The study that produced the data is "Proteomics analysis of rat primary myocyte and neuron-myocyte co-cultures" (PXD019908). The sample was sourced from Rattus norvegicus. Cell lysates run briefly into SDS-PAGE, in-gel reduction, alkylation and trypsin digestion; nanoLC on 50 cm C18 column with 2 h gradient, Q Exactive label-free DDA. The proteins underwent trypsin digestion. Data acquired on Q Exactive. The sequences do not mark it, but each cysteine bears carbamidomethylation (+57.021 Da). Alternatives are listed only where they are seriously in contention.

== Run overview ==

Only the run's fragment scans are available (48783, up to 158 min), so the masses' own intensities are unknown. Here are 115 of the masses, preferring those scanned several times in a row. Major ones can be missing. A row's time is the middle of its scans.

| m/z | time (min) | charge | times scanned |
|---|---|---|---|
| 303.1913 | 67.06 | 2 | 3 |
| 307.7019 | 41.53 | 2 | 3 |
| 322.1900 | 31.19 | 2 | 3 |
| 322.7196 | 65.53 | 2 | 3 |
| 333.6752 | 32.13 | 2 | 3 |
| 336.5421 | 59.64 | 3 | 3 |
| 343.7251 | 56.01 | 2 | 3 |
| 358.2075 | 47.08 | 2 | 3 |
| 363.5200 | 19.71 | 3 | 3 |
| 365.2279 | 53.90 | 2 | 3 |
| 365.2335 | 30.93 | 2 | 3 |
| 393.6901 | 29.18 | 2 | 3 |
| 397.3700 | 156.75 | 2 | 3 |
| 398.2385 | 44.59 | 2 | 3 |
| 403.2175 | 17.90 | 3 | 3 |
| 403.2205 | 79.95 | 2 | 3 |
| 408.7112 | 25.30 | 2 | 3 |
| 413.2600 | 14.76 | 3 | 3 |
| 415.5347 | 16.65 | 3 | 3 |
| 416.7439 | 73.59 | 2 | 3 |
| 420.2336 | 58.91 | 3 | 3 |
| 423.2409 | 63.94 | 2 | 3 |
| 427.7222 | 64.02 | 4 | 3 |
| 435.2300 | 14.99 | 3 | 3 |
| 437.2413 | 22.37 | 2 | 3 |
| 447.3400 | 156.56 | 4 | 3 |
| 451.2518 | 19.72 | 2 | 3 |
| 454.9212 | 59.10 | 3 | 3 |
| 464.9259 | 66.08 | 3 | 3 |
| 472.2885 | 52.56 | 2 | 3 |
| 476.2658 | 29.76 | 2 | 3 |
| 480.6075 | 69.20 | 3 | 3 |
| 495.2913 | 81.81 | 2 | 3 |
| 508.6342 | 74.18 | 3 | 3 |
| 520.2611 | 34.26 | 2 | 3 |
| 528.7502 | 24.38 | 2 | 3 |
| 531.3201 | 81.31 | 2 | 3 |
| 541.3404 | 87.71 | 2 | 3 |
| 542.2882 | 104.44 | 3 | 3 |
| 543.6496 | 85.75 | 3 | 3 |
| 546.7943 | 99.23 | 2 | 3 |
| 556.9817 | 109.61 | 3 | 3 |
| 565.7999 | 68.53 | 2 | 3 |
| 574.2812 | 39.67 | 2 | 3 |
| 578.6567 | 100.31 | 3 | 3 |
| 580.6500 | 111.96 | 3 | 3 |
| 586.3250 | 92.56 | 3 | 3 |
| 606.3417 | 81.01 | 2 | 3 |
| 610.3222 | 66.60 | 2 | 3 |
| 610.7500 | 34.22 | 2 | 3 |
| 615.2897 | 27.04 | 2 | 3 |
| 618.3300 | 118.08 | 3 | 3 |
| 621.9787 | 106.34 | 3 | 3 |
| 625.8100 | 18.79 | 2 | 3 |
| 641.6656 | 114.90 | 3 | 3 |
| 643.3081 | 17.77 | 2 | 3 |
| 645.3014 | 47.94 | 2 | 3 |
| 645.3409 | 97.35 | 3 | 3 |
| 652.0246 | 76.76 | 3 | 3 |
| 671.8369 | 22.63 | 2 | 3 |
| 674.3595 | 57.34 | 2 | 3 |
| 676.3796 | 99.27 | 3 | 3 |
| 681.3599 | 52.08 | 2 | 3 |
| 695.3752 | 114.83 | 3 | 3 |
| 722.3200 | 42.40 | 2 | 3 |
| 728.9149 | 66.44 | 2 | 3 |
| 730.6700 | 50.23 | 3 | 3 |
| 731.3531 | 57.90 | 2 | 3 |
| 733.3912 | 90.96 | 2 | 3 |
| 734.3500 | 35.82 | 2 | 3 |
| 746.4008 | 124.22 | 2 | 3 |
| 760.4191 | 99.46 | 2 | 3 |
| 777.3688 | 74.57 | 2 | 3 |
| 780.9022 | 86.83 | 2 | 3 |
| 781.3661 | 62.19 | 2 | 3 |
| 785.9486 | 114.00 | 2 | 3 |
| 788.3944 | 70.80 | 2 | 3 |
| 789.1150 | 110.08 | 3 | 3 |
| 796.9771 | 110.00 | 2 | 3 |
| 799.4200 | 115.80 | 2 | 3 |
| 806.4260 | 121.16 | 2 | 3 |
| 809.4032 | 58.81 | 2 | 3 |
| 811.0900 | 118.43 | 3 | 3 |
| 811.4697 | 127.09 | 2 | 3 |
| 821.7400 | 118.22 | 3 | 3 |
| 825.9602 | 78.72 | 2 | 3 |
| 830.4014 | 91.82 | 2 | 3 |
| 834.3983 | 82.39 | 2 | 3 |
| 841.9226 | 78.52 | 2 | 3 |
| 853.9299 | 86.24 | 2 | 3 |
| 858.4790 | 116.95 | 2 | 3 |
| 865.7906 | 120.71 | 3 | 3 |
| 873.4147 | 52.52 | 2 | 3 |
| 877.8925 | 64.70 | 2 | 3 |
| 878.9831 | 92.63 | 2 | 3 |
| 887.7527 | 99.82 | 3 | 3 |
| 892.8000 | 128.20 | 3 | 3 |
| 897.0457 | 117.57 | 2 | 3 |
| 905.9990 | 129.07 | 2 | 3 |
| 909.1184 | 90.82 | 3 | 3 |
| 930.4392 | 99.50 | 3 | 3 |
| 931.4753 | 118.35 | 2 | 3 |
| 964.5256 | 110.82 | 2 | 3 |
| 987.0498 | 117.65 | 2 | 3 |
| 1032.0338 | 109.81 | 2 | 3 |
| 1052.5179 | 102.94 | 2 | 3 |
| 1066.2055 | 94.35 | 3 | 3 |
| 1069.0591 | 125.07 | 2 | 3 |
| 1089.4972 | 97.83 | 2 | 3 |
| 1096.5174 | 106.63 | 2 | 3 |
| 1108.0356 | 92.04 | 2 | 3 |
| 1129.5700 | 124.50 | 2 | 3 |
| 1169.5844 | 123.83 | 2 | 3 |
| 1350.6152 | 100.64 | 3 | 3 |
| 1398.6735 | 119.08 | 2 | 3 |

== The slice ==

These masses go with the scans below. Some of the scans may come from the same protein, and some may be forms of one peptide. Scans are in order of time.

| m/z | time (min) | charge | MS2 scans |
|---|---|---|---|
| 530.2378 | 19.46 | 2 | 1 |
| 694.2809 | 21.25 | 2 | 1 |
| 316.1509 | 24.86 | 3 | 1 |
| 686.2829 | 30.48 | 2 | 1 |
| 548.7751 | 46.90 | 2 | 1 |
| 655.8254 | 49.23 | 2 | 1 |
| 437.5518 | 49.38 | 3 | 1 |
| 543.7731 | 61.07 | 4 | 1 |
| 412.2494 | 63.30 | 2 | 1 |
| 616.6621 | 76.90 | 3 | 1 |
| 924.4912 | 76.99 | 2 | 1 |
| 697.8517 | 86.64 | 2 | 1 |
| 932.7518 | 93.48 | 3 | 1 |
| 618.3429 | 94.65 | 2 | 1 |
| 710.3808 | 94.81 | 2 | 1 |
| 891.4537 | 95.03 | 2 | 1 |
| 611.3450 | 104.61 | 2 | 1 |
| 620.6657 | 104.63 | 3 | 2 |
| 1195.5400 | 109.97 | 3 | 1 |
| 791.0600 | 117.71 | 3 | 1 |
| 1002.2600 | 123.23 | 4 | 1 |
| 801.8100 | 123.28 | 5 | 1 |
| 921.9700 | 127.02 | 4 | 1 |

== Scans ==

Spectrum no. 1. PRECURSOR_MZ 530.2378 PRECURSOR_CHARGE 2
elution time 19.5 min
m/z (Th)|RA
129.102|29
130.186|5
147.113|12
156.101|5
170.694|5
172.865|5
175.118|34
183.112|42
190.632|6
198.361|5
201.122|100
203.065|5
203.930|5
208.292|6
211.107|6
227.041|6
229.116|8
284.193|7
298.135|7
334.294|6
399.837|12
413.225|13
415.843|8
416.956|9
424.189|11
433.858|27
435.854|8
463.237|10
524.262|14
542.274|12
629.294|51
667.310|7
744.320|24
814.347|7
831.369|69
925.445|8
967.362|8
Annotated peaks:
175.118,y1
413.225,y3
542.274,y4
629.294,y5
744.320,y6
831.369,y7
229.116,b2
524.262,y4-H2O
814.347,y7-NH3
211.107,b2-H2O
298.135,b3-H2O
201.122,a2
203.065,SD internal
Sequence: EVSDSETHR
Match confidence: 0.99
From: Myomesin 2 (Myom2, A0A8I6AC90)

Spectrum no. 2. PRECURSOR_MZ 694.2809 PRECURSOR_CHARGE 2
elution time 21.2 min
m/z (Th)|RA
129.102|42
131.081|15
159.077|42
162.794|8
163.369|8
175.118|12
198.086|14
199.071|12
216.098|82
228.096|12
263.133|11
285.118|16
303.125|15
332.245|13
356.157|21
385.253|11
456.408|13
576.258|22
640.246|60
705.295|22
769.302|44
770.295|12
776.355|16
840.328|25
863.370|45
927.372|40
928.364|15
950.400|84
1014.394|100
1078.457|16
Annotated peaks:
175.118,y1
640.246,y5
769.302,y6
840.328,y7
927.372,y8
1014.394,y9
159.077,b2
576.258,y5-CH4SO
705.295,y6-CH4SO
950.400,y9-CH4SO
1078.457,y10-CH4SO
228.096,b3-H2O
356.157,b4-H2O
131.081,a2
198.086,SQ-H2O internal
216.098,SQ internal
Sequence: ASSQSSAEGM(ox)TCR
Match confidence: 0.99
From: Myomesin 2 (Myom2, A0A8I6AC90)

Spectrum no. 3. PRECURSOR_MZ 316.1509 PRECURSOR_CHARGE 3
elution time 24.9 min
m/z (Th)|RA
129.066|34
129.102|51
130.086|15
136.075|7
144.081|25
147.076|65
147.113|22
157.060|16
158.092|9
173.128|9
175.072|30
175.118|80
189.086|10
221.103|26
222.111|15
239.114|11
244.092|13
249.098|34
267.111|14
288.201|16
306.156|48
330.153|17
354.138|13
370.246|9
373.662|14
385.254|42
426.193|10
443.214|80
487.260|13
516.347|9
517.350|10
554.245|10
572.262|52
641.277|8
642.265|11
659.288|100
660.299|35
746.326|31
Annotated peaks:
175.118,y1
306.156,y2
443.214,y3
222.111,y3^2+
572.262,y4
659.288,y5
330.153,y5^2+
746.326,y6
373.662,y6^2+
641.277,b6
158.092,y1-NH3
426.193,y3-NH3
554.245,y4-H2O
642.265,y5-NH3
173.128,a2
354.138,SEH internal
Sequence: ISSSEHMR
Match confidence: 0.99
From: Myomesin 2 (Myom2, A0A8I6AC90)

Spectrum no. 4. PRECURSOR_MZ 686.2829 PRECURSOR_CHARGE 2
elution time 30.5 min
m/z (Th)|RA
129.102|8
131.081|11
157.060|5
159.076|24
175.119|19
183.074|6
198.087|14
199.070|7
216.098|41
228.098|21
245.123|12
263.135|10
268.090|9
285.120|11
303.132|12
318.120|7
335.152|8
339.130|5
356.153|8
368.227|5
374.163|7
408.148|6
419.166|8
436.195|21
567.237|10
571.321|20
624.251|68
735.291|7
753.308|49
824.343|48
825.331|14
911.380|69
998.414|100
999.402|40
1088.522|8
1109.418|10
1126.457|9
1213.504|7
Relative to scan 2, the neutral mass is about 16.00 Da lighter. Recurring here: that scan's b2 and y1. Moved by the same mass: scan 2's y5 to 624.251, y6 to 753.308, y7 to 824.343, y8 to 911.380, y9 to 998.414.
Annotated peaks:
175.119,y1
335.152,y2
436.195,y3
567.237,y4
624.251,y5
753.308,y6
824.343,y7
911.380,y8
998.414,y9
1126.457,y10
1213.504,y11
159.076,b2
374.163,b4
318.120,y2-NH3
419.166,y3-NH3
735.291,y6-H2O
1109.418,y10-NH3
228.098,b3-H2O
356.153,b4-H2O
131.081,a2
198.087,SQ-H2O internal
216.098,SQ internal
285.120,SSQ-H2O internal
303.132,SSQ internal
Sequence: ASSQSSAEGMTCR
Match confidence: 0.99
From: Myomesin 2 (Myom2, A0A8I6AC90)

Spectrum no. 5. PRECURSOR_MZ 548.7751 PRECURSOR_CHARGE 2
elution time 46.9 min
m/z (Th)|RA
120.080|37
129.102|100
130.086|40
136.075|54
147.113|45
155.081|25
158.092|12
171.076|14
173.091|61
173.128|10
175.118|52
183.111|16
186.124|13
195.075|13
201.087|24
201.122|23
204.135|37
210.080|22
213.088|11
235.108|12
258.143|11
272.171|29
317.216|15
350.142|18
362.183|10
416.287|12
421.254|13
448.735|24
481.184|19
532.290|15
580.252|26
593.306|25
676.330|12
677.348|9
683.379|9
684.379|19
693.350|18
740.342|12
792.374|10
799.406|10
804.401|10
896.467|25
Annotated peaks:
147.113,y1
204.135,y2
317.216,y3
416.287,y4
684.379,y6
799.406,y7
896.467,y8
448.735,y8^2+
201.087,b2
129.102,y1-H2O
130.086,y1-NH3
186.124,y2-H2O
173.091,a2
350.142,PDH internal
481.184,PDHM internal
580.252,PDHMV internal
Sequence: AEPDHMVLGK
Match confidence: 0.99
From: Isoleucine--tRNA ligase, cytoplasmic (Iars1, F1LS86)

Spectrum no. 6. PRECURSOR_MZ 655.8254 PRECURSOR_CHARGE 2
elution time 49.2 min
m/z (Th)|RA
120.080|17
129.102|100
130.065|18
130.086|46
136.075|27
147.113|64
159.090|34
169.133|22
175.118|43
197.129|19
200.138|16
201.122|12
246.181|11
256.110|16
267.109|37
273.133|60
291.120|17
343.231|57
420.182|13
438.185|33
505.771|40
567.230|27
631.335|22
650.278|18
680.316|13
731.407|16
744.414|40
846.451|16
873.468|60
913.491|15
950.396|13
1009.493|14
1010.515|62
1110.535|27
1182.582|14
Annotated peaks:
147.113,y1
246.181,y2
343.231,y3
631.335,y6
744.414,y7
873.468,y8
1010.515,y9
505.771,y9^2+
438.185,b3
567.230,b4
680.316,b5
129.102,y1-H2O
130.086,y1-NH3
420.182,b3-H2O
950.396,b8-H2O
273.133,a2
169.133,PV-CO internal
197.129,PV internal
267.109,HE internal
159.090,immonium W
Sequence: NWHEINSSPVK
Match confidence: 0.99
From: Myomesin 2 (Myom2, A0A8I6AC90)

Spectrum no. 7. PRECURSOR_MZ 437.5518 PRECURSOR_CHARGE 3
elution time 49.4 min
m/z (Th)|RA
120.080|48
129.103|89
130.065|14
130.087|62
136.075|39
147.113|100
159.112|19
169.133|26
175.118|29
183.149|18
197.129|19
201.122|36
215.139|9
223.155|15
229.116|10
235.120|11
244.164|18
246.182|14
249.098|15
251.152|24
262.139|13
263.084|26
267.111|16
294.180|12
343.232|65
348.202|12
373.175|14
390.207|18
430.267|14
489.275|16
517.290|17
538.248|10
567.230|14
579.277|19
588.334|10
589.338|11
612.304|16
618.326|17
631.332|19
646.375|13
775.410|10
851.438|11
The same neutral mass as scan 6, in a different charge state and at about the same time. Shared peaks include that scan's b4, y1, y2, y3 and y6.
Annotated peaks:
147.113,y1
246.182,y2
343.232,y3
430.267,y4
517.290,y5
631.332,y6
567.230,b4
129.103,y1-H2O
130.087,y1-NH3
Sequence: NWHEINSSPVK
Match confidence: 0.99
From: Myomesin 2 (Myom2, A0A8I6AC90)

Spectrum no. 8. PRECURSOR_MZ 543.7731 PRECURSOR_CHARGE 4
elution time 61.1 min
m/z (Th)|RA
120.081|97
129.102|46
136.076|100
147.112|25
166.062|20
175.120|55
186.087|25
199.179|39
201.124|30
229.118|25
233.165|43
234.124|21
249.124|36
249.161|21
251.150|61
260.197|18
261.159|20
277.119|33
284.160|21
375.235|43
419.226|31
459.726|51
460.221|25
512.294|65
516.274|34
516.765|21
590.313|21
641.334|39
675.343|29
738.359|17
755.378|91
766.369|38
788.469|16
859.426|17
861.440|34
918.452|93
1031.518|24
Annotated peaks:
175.120,y1
375.235,y3
512.294,y4
641.334,y5
755.378,y6
918.452,y7
459.726,y7^2+
1031.518,y8
516.274,y8^2+
251.150,b2
766.369,b6
738.359,y6-NH3
201.124,TV internal
229.118,EV internal
233.165,FL-CO internal
249.124,EF-CO internal
261.159,FL internal
277.119,EF internal
120.081,immonium F
136.076,immonium Y
Sequence: LHKEEEVEFLYNEHTVR
Match confidence: 0.99
From: Isoleucine--tRNA ligase, cytoplasmic (Iars1, F1LS86)

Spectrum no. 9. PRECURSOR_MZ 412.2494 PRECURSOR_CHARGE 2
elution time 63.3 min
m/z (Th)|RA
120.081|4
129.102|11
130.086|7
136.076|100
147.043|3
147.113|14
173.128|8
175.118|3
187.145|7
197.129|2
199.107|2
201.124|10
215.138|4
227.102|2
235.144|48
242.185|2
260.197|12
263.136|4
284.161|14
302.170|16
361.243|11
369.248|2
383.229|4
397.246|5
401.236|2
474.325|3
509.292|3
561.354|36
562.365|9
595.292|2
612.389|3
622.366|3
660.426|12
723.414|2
Annotated peaks:
147.113,y1
260.197,y2
361.243,y3
474.325,y4
561.354,y5
660.426,y6
263.136,b2
129.102,y1-H2O
130.086,y1-NH3
242.185,y2-H2O
235.144,a2
173.128,SL-CO internal
187.145,LT-CO internal
197.129,LT-H2O internal
201.124,SL internal
215.138,LT internal
284.161,SLT-H2O internal
302.170,SLT internal
401.236,VSLT internal
136.076,immonium Y
Sequence: YVSLTIK
Match confidence: 0.99
From: Myomesin 2 (Myom2, A0A8I6AC90)

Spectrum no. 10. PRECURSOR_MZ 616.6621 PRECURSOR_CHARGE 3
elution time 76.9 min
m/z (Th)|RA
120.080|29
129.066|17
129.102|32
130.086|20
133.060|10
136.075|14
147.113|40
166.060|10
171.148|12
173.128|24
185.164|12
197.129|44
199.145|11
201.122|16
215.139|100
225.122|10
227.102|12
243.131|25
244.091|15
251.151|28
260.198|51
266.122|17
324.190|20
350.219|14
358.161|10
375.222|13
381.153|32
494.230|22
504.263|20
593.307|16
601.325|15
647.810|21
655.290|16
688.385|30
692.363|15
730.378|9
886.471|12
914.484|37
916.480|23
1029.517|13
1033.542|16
Annotated peaks:
147.113,y1
260.198,y2
375.222,y3
504.263,y4
688.385,y6
914.484,y8
1029.517,y9
647.810,y11^2+
243.131,b2
129.102,y1-H2O
130.086,y1-NH3
225.122,b2-H2O
324.190,b3-H2O
916.480,b8-H2O
215.139,a2
171.148,VV-CO internal
199.145,VV internal
227.102,PE internal
244.091,QD internal
251.151,IH internal
266.122,HQ internal
350.219,VIH internal
358.161,LED internal
381.153,HQD internal
494.230,IHQD internal
655.290,PEALED internal
Sequence: EIVVIHQDPEALEDIK
Match confidence: 0.99
From: Isoleucine--tRNA ligase, cytoplasmic (Iars1, F1LS86)

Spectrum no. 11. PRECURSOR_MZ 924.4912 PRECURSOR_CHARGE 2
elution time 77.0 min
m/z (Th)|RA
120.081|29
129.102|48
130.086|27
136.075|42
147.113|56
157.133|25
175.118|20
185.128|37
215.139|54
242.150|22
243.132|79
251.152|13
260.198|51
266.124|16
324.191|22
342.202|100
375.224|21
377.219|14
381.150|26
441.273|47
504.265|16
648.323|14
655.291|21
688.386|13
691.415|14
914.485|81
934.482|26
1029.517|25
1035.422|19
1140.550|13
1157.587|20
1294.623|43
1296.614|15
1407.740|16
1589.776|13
Same neutral mass as scan 10, in a different charge state and at about the same time. Recurring here: scan 10's b2, y1, y2, y3, y4, y6, y8 and y9.
Annotated peaks:
147.113,y1
260.198,y2
375.224,y3
504.265,y4
688.386,y6
914.485,y8
1029.517,y9
1157.587,y10
1294.623,y11
243.132,b2
342.202,b3
441.273,b4
691.415,b6
934.482,b8
129.102,y1-H2O
130.086,y1-NH3
1140.550,y10-NH3
324.191,b3-H2O
215.139,a2
157.133,AL-CO internal
185.128,AL internal
251.152,IH internal
266.124,HQ internal
381.150,HQD internal
655.291,PEALED internal
Sequence: EIVVIHQDPEALEDIK
Match confidence: 0.99
From: Isoleucine--tRNA ligase, cytoplasmic (Iars1, F1LS86)

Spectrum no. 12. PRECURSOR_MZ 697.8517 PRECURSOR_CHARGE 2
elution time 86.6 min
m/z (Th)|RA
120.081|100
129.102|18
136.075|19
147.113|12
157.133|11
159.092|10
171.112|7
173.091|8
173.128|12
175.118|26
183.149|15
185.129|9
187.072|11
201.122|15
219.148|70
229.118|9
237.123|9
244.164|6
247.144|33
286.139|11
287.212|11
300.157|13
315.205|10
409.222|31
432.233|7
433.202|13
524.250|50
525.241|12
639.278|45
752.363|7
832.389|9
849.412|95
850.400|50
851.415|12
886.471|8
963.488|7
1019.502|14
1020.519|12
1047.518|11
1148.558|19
Annotated peaks:
175.118,y1
432.233,y3
1047.518,y9
201.122,b2
850.400,b8
963.488,b9
832.389,b8-H2O
173.128,a2
120.081,immonium F
159.092,immonium W
Sequence: LSFGDTQTIWAR
Match confidence: 0.25
From: Disco-interacting protein 2 homolog C (Dip2c, D3ZZB0), if the peptide is right

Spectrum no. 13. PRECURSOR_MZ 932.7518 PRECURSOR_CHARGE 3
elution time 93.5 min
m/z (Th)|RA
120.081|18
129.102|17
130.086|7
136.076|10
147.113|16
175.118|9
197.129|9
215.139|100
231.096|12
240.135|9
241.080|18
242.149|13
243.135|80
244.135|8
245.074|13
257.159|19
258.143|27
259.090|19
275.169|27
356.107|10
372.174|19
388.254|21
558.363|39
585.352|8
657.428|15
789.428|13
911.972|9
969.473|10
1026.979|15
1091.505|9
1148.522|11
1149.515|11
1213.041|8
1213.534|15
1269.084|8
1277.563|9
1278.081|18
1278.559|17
Annotated peaks:
147.113,y1
275.169,y2
388.254,y3
558.363,y5
657.428,y6
789.428,y14^2+
1148.522,y20^2+
1213.041,y21^2+
1277.563,y22^2+
243.135,b2
372.174,b3
129.102,y1-H2O
130.086,y1-NH3
257.159,y2-H2O
258.143,y2-NH3
215.139,a2
231.096,EE-CO internal
241.080,EE-H2O internal
242.149,IQ internal
245.074,ED internal
259.090,EE internal
120.081,immonium F
1213.534,y21^2+ M+1
Sequence: LEEEDEDDEDGERGCTFLVGLIQK
Match confidence: 0.90
From: Calpain-2 catalytic subunit (Capn2, Q07009)

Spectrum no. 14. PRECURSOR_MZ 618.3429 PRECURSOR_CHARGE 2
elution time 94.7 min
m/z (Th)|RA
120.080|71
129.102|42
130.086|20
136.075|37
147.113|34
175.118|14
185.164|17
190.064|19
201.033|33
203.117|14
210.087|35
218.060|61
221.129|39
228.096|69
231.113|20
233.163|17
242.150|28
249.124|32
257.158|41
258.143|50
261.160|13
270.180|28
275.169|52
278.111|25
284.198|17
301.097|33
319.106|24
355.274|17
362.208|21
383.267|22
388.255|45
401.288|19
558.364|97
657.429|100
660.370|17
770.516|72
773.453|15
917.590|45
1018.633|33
Compared with scan 13, this peptide measures about 1560.56 Da lighter. Shared peaks include scan 13's y1, y2, y3, y5 and y6.
Annotated peaks:
147.113,y1
275.169,y2
388.255,y3
558.364,y5
657.429,y6
770.516,y7
917.590,y8
1018.633,y9
218.060,b2
319.106,b3
129.102,y1-H2O
130.086,y1-NH3
258.143,y2-NH3
301.097,b3-H2O
190.064,a2
221.129,TF-CO internal
231.113,TF-H2O internal
233.163,FL-CO internal
242.150,IQ internal
249.124,TF internal
261.160,FL internal
270.180,LVG internal
284.198,GLI internal
362.208,TFL internal
383.267,LVGL internal
120.080,immonium F
Sequence: GCTFLVGLIQK
Match confidence: 0.99
From: Calpain-2 catalytic subunit (Capn2, Q07009)

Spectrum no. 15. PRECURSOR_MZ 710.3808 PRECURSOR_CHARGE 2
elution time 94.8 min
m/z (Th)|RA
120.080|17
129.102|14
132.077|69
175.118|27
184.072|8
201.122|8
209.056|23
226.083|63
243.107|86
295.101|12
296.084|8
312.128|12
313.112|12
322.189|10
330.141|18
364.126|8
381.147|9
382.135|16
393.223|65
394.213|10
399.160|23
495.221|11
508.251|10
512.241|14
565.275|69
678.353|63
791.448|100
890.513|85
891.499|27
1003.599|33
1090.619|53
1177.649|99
Annotated peaks:
175.118,y1
322.189,y2
393.223,y3
508.251,y4
565.275,y5
678.353,y6
791.448,y7
890.513,y8
1003.599,y9
1090.619,y10
1177.649,y11
243.107,b2
330.141,b3
226.083,b2-NH3
312.128,b3-H2O
313.112,b3-NH3
399.160,b4-H2O
512.241,b5-H2O
201.122,SL internal
120.080,immonium F
Sequence: NQSSLVLIGDAFR
Match confidence: 0.99
From: Myomesin 2 (Myom2, A0A8I6AC90)

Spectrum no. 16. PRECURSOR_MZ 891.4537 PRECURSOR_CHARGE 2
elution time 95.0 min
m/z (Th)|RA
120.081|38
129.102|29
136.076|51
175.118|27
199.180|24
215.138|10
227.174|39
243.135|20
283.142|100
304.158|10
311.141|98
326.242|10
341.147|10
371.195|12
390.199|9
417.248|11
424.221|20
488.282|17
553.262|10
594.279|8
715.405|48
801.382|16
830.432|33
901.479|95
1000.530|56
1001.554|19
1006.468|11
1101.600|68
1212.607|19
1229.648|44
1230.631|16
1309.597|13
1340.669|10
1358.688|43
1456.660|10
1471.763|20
Annotated peaks:
175.118,y1
304.158,y2
417.248,y3
488.282,y4
715.405,y6
830.432,y7
901.479,y8
1000.530,y9
1101.600,y10
1229.648,y11
1358.688,y12
1471.763,y13
311.141,b2
424.221,b3
553.262,b4
1212.607,y11-NH3
1340.669,y12-H2O
283.142,a2
215.138,LE-CO internal
243.135,LE internal
390.199,FLE internal
120.081,immonium F
136.076,immonium Y
Sequence: YFLEQTVADNLALER
Match confidence: 0.99
From: Myomesin 2 (Myom2, A0A8I6AC90)

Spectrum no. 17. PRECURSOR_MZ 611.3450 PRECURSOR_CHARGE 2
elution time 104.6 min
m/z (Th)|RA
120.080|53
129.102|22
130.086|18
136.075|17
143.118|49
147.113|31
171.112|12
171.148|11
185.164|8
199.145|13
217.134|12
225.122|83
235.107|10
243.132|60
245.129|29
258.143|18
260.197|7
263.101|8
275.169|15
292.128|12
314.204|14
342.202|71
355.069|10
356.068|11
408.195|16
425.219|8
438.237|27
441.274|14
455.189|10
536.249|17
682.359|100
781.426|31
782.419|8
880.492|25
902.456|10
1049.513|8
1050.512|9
Annotated peaks:
147.113,y1
275.169,y2
438.237,y3
682.359,y5
781.426,y6
880.492,y7
243.132,b2
342.202,b3
441.274,b4
129.102,y1-H2O
130.086,y1-NH3
258.143,y2-NH3
225.122,b2-H2O
314.204,a3
171.148,VV-CO internal
199.145,VV internal
217.134,PF-CO internal
245.129,PF internal
292.128,YQ internal
536.249,PFYQ internal
120.080,immonium F
136.075,immonium Y
Sequence: (ac)-SLVVVPFYQK
Match confidence: 0.99
From: Myomesin 2 (Myom2, A0A8I6AC90)

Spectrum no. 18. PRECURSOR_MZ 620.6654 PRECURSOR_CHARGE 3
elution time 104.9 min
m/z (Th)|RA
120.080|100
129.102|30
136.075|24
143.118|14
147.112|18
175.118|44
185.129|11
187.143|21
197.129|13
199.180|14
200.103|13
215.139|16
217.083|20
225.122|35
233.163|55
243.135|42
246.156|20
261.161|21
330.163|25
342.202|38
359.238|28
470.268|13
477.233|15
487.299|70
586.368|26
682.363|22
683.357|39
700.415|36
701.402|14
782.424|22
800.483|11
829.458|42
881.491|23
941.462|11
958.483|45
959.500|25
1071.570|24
Annotated peaks:
175.118,y1
246.156,y2
359.238,y3
487.299,y4
586.368,y5
700.415,y6
829.458,y7
958.483,y8
1071.570,y9
261.161,b2
477.233,b4
470.268,y4-NH3
342.202,y6-NH3^2+
941.462,y8-NH3
233.163,a2
185.129,LA internal
200.103,AQ internal
215.139,EL-CO internal
217.083,SE internal
225.122,EL-H2O internal
243.135,EL internal
330.163,LSE internal
120.080,immonium F
Sequence: FLSELAQLEENVQLAR
Match confidence: 0.99
From: Myomesin 2 (Myom2, A0A8I6AC90)

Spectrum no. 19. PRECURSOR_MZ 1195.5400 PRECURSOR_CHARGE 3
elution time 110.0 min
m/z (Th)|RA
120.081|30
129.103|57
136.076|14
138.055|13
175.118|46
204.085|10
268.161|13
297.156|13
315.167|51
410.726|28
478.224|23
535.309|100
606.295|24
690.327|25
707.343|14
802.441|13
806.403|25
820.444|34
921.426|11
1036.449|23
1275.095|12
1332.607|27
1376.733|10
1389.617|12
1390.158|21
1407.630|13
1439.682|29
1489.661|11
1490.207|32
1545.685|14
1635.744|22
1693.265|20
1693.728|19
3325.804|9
Annotated peaks:
175.118,y1
535.309,y4
268.161,y4^2+
820.444,y7
410.726,y7^2+
690.327,y12^2+
1275.095,y22^2+
1332.607,y23^2+
1635.744,y28^2+
1693.265,y29^2+
315.167,b3
478.224,b4
606.295,b5
707.343,b6
806.403,b7
921.426,b8
1036.449,b9
1407.630,b12
802.441,y7-H2O
297.156,b3-H2O
1389.617,b12-H2O
1545.685,b28-NH3^2+
120.081,immonium F
136.076,immonium Y
Sequence: KADYQTVDDEIEANIEEIEAN(deam)EEDIGDGFRR
Match confidence: 0.40
Also possible: KADYQTVDDEIEAN(deam)IEEIEANEEDIGDGFRR (0.35)
From: Calpain-2 catalytic subunit (Capn2, Q07009), if the peptide is right

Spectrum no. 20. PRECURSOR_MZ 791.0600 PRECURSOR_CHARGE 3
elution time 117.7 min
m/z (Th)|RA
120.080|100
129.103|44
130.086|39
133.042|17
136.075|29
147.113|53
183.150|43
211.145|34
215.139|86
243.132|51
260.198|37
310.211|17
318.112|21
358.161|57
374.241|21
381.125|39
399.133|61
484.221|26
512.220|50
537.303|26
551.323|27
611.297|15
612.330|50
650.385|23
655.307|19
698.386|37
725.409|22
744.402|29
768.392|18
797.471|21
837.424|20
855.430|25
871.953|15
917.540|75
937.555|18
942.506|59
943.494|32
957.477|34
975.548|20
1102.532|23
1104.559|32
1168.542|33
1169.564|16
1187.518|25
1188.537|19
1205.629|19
Annotated peaks:
147.113,y1
260.198,y2
551.323,y4
698.386,y5
797.471,y6
957.477,y7
1104.559,y8
655.307,b6
768.392,b7
855.430,b8
1168.542,b11
129.103,y1-H2O
130.086,y1-NH3
837.424,b8-H2O
120.080,immonium F
133.042,immonium C(cam)
136.075,immonium Y
Sequence: TTDTVHLSPTDVFCVFYQLK
Match confidence: 0.99
From: Proteasome assembly chaperone 1 (Psmg1, A6KPT1)

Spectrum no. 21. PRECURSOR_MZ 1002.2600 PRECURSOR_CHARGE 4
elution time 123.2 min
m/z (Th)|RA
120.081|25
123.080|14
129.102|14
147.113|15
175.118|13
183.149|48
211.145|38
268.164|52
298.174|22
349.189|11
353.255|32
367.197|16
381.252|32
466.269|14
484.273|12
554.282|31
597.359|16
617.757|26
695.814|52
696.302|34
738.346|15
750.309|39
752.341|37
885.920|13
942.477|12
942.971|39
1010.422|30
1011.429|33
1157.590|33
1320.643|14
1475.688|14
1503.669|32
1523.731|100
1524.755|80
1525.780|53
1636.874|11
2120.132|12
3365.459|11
Annotated peaks:
147.113,y1
1523.731,y12
2120.132,y18
750.309,b6
1010.422,b8
617.757,b10^2+
695.814,b12^2+
1503.669,b13
752.341,b13^2+
885.920,b16^2+
942.477,b17^2+
129.102,y1-H2O
1475.688,a13
268.164,GLP internal
298.174,PLS internal
381.252,GLPI internal
484.273,PLSSV internal
597.359,PLSSVI internal
120.081,immonium F
942.971,b17^2+ M+1
1011.429,b8 M+1
Sequence: YRGDEEPYHSVGLPIGLPLSSVIPYTHFDVQFLEK picked at isotope +3
Match confidence: 0.85
From: Myomesin 2 (Myom2, A0A8I6AC90)

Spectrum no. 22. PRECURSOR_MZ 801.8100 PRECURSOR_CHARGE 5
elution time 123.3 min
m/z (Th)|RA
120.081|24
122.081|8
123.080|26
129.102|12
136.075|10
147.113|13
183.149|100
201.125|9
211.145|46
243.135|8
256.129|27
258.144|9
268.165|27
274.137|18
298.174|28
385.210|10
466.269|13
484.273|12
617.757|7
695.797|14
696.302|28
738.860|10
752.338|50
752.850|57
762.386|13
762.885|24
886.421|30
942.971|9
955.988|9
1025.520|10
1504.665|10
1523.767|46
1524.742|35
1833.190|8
Annotated peaks:
147.113,y1
1025.520,y8
1523.767,y12
762.386,y12^2+
617.757,b10^2+
695.797,b12^2+
752.338,b13^2+
129.102,y1-H2O
258.144,y2-H2O
256.129,SSV-H2O internal
268.165,GLP internal
274.137,SSV internal
298.174,PLS internal
484.273,PLSSV internal
120.081,immonium F
136.075,immonium Y
696.302,b12^2+ M+1
762.885,y12^2+ M+1
Sequence: YRGDEEPYHSVGLPIGLPLSSVIPYTHFDVQFLEK picked at isotope +2
Match confidence: 0.60
From: Myomesin 2 (Myom2, A0A8I6AC90), if the peptide is right

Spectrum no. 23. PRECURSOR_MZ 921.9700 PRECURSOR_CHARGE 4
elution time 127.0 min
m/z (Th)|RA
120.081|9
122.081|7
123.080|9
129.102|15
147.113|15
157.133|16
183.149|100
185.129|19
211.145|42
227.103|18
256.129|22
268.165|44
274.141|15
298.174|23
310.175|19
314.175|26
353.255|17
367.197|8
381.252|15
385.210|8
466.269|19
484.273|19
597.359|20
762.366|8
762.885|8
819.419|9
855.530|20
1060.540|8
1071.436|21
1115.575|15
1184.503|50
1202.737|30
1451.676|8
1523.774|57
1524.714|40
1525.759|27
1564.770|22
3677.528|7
Annotated peaks:
147.113,y1
1523.774,y12
762.366,y12^2+
1060.540,y18^2+
1071.436,b10
1184.503,b11
1451.676,b14
1564.770,b15
129.102,y1-H2O
256.129,SSV-H2O internal
268.165,GLP internal
274.141,SSV internal
298.174,PLS internal
385.210,PLSS internal
484.273,PLSSV internal
597.359,PLSSVI internal
120.081,immonium F
Sequence: GDEEPYHSVGLPIGLPLSSVIPYTHFDVQFLEK picked at isotope +1
Match confidence: 0.60
From: Myomesin 2 (Myom2, A0A8I6AC90), if the peptide is right

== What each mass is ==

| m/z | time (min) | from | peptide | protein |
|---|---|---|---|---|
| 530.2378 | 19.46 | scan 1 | EVSDSETHR | Myom2 |
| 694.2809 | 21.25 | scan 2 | ASSQSSAEGM(ox)TCR | Myom2 |
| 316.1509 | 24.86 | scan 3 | ISSSEHMR | Myom2 |
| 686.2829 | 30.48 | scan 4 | ASSQSSAEGMTCR | Myom2 |
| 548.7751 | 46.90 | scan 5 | AEPDHMVLGK | Iars1 |
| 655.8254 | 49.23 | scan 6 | NWHEINSSPVK | Myom2 |
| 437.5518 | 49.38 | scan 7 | NWHEINSSPVK | Myom2 |
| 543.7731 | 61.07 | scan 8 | LHKEEEVEFLYNEHTVR | Iars1 |
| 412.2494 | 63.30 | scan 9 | YVSLTIK | Myom2 |
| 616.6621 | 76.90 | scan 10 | EIVVIHQDPEALEDIK | Iars1 |
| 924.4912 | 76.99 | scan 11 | EIVVIHQDPEALEDIK | Iars1 |
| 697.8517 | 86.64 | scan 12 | LSFGDTQTIWAR (only a guess) | Dip2c, if the peptide is right |
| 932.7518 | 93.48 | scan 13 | LEEEDEDDEDGERGCTFLVGLIQK | Capn2 |
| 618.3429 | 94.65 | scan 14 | GCTFLVGLIQK | Capn2 |
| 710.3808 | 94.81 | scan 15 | NQSSLVLIGDAFR | Myom2 |
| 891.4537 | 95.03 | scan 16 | YFLEQTVADNLALER | Myom2 |
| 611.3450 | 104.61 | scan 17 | (ac)-SLVVVPFYQK | Myom2 |
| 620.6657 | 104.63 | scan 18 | FLSELAQLEENVQLAR | Myom2 |
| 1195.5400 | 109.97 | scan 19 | KADYQTVDDEIEANIEEIEAN(deam)EEDIGDGFRR (only a guess) | Capn2, if the peptide is right |
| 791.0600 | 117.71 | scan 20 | TTDTVHLSPTDVFCVFYQLK | Psmg1 |
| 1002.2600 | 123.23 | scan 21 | YRGDEEPYHSVGLPIGLPLSSVIPYTHFDVQFLEK picked at isotope +3 | Myom2 |
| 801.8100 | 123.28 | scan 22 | YRGDEEPYHSVGLPIGLPLSSVIPYTHFDVQFLEK picked at isotope +2 (uncertain) | Myom2, if the peptide is right |
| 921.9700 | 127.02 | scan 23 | GDEEPYHSVGLPIGLPLSSVIPYTHFDVQFLEK picked at isotope +1 (uncertain) | Myom2, if the peptide is right |

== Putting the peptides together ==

- Scans 1, 2, 3, 4, 6, 7, 9, 15, 16, 17, 18 and 21: 10 peptides of Myomesin 2 (Myom2, A0A8I6AC90). These scans cover residues 61-70, 116-128, 163-178, 188-202, 308-342, 815-825, 1114-1122, 1158-1170, 1331-1338 and 1460-1466 of its 1523 residues. Scans 22 and 23 may belong here too.
- Scans 5, 8, 10 and 11: 3 peptides of Isoleucine--tRNA ligase, cytoplasmic (Iars1, F1LS86). These scans cover residues 670-686, 849-864 and 894-903 of its 1262 residues.
- Scans 13 and 14: 2 peptides of Calpain-2 catalytic subunit (Capn2, Q07009). These scans cover residues 391-414 of its 700 residues. Scan 19 may belong here too.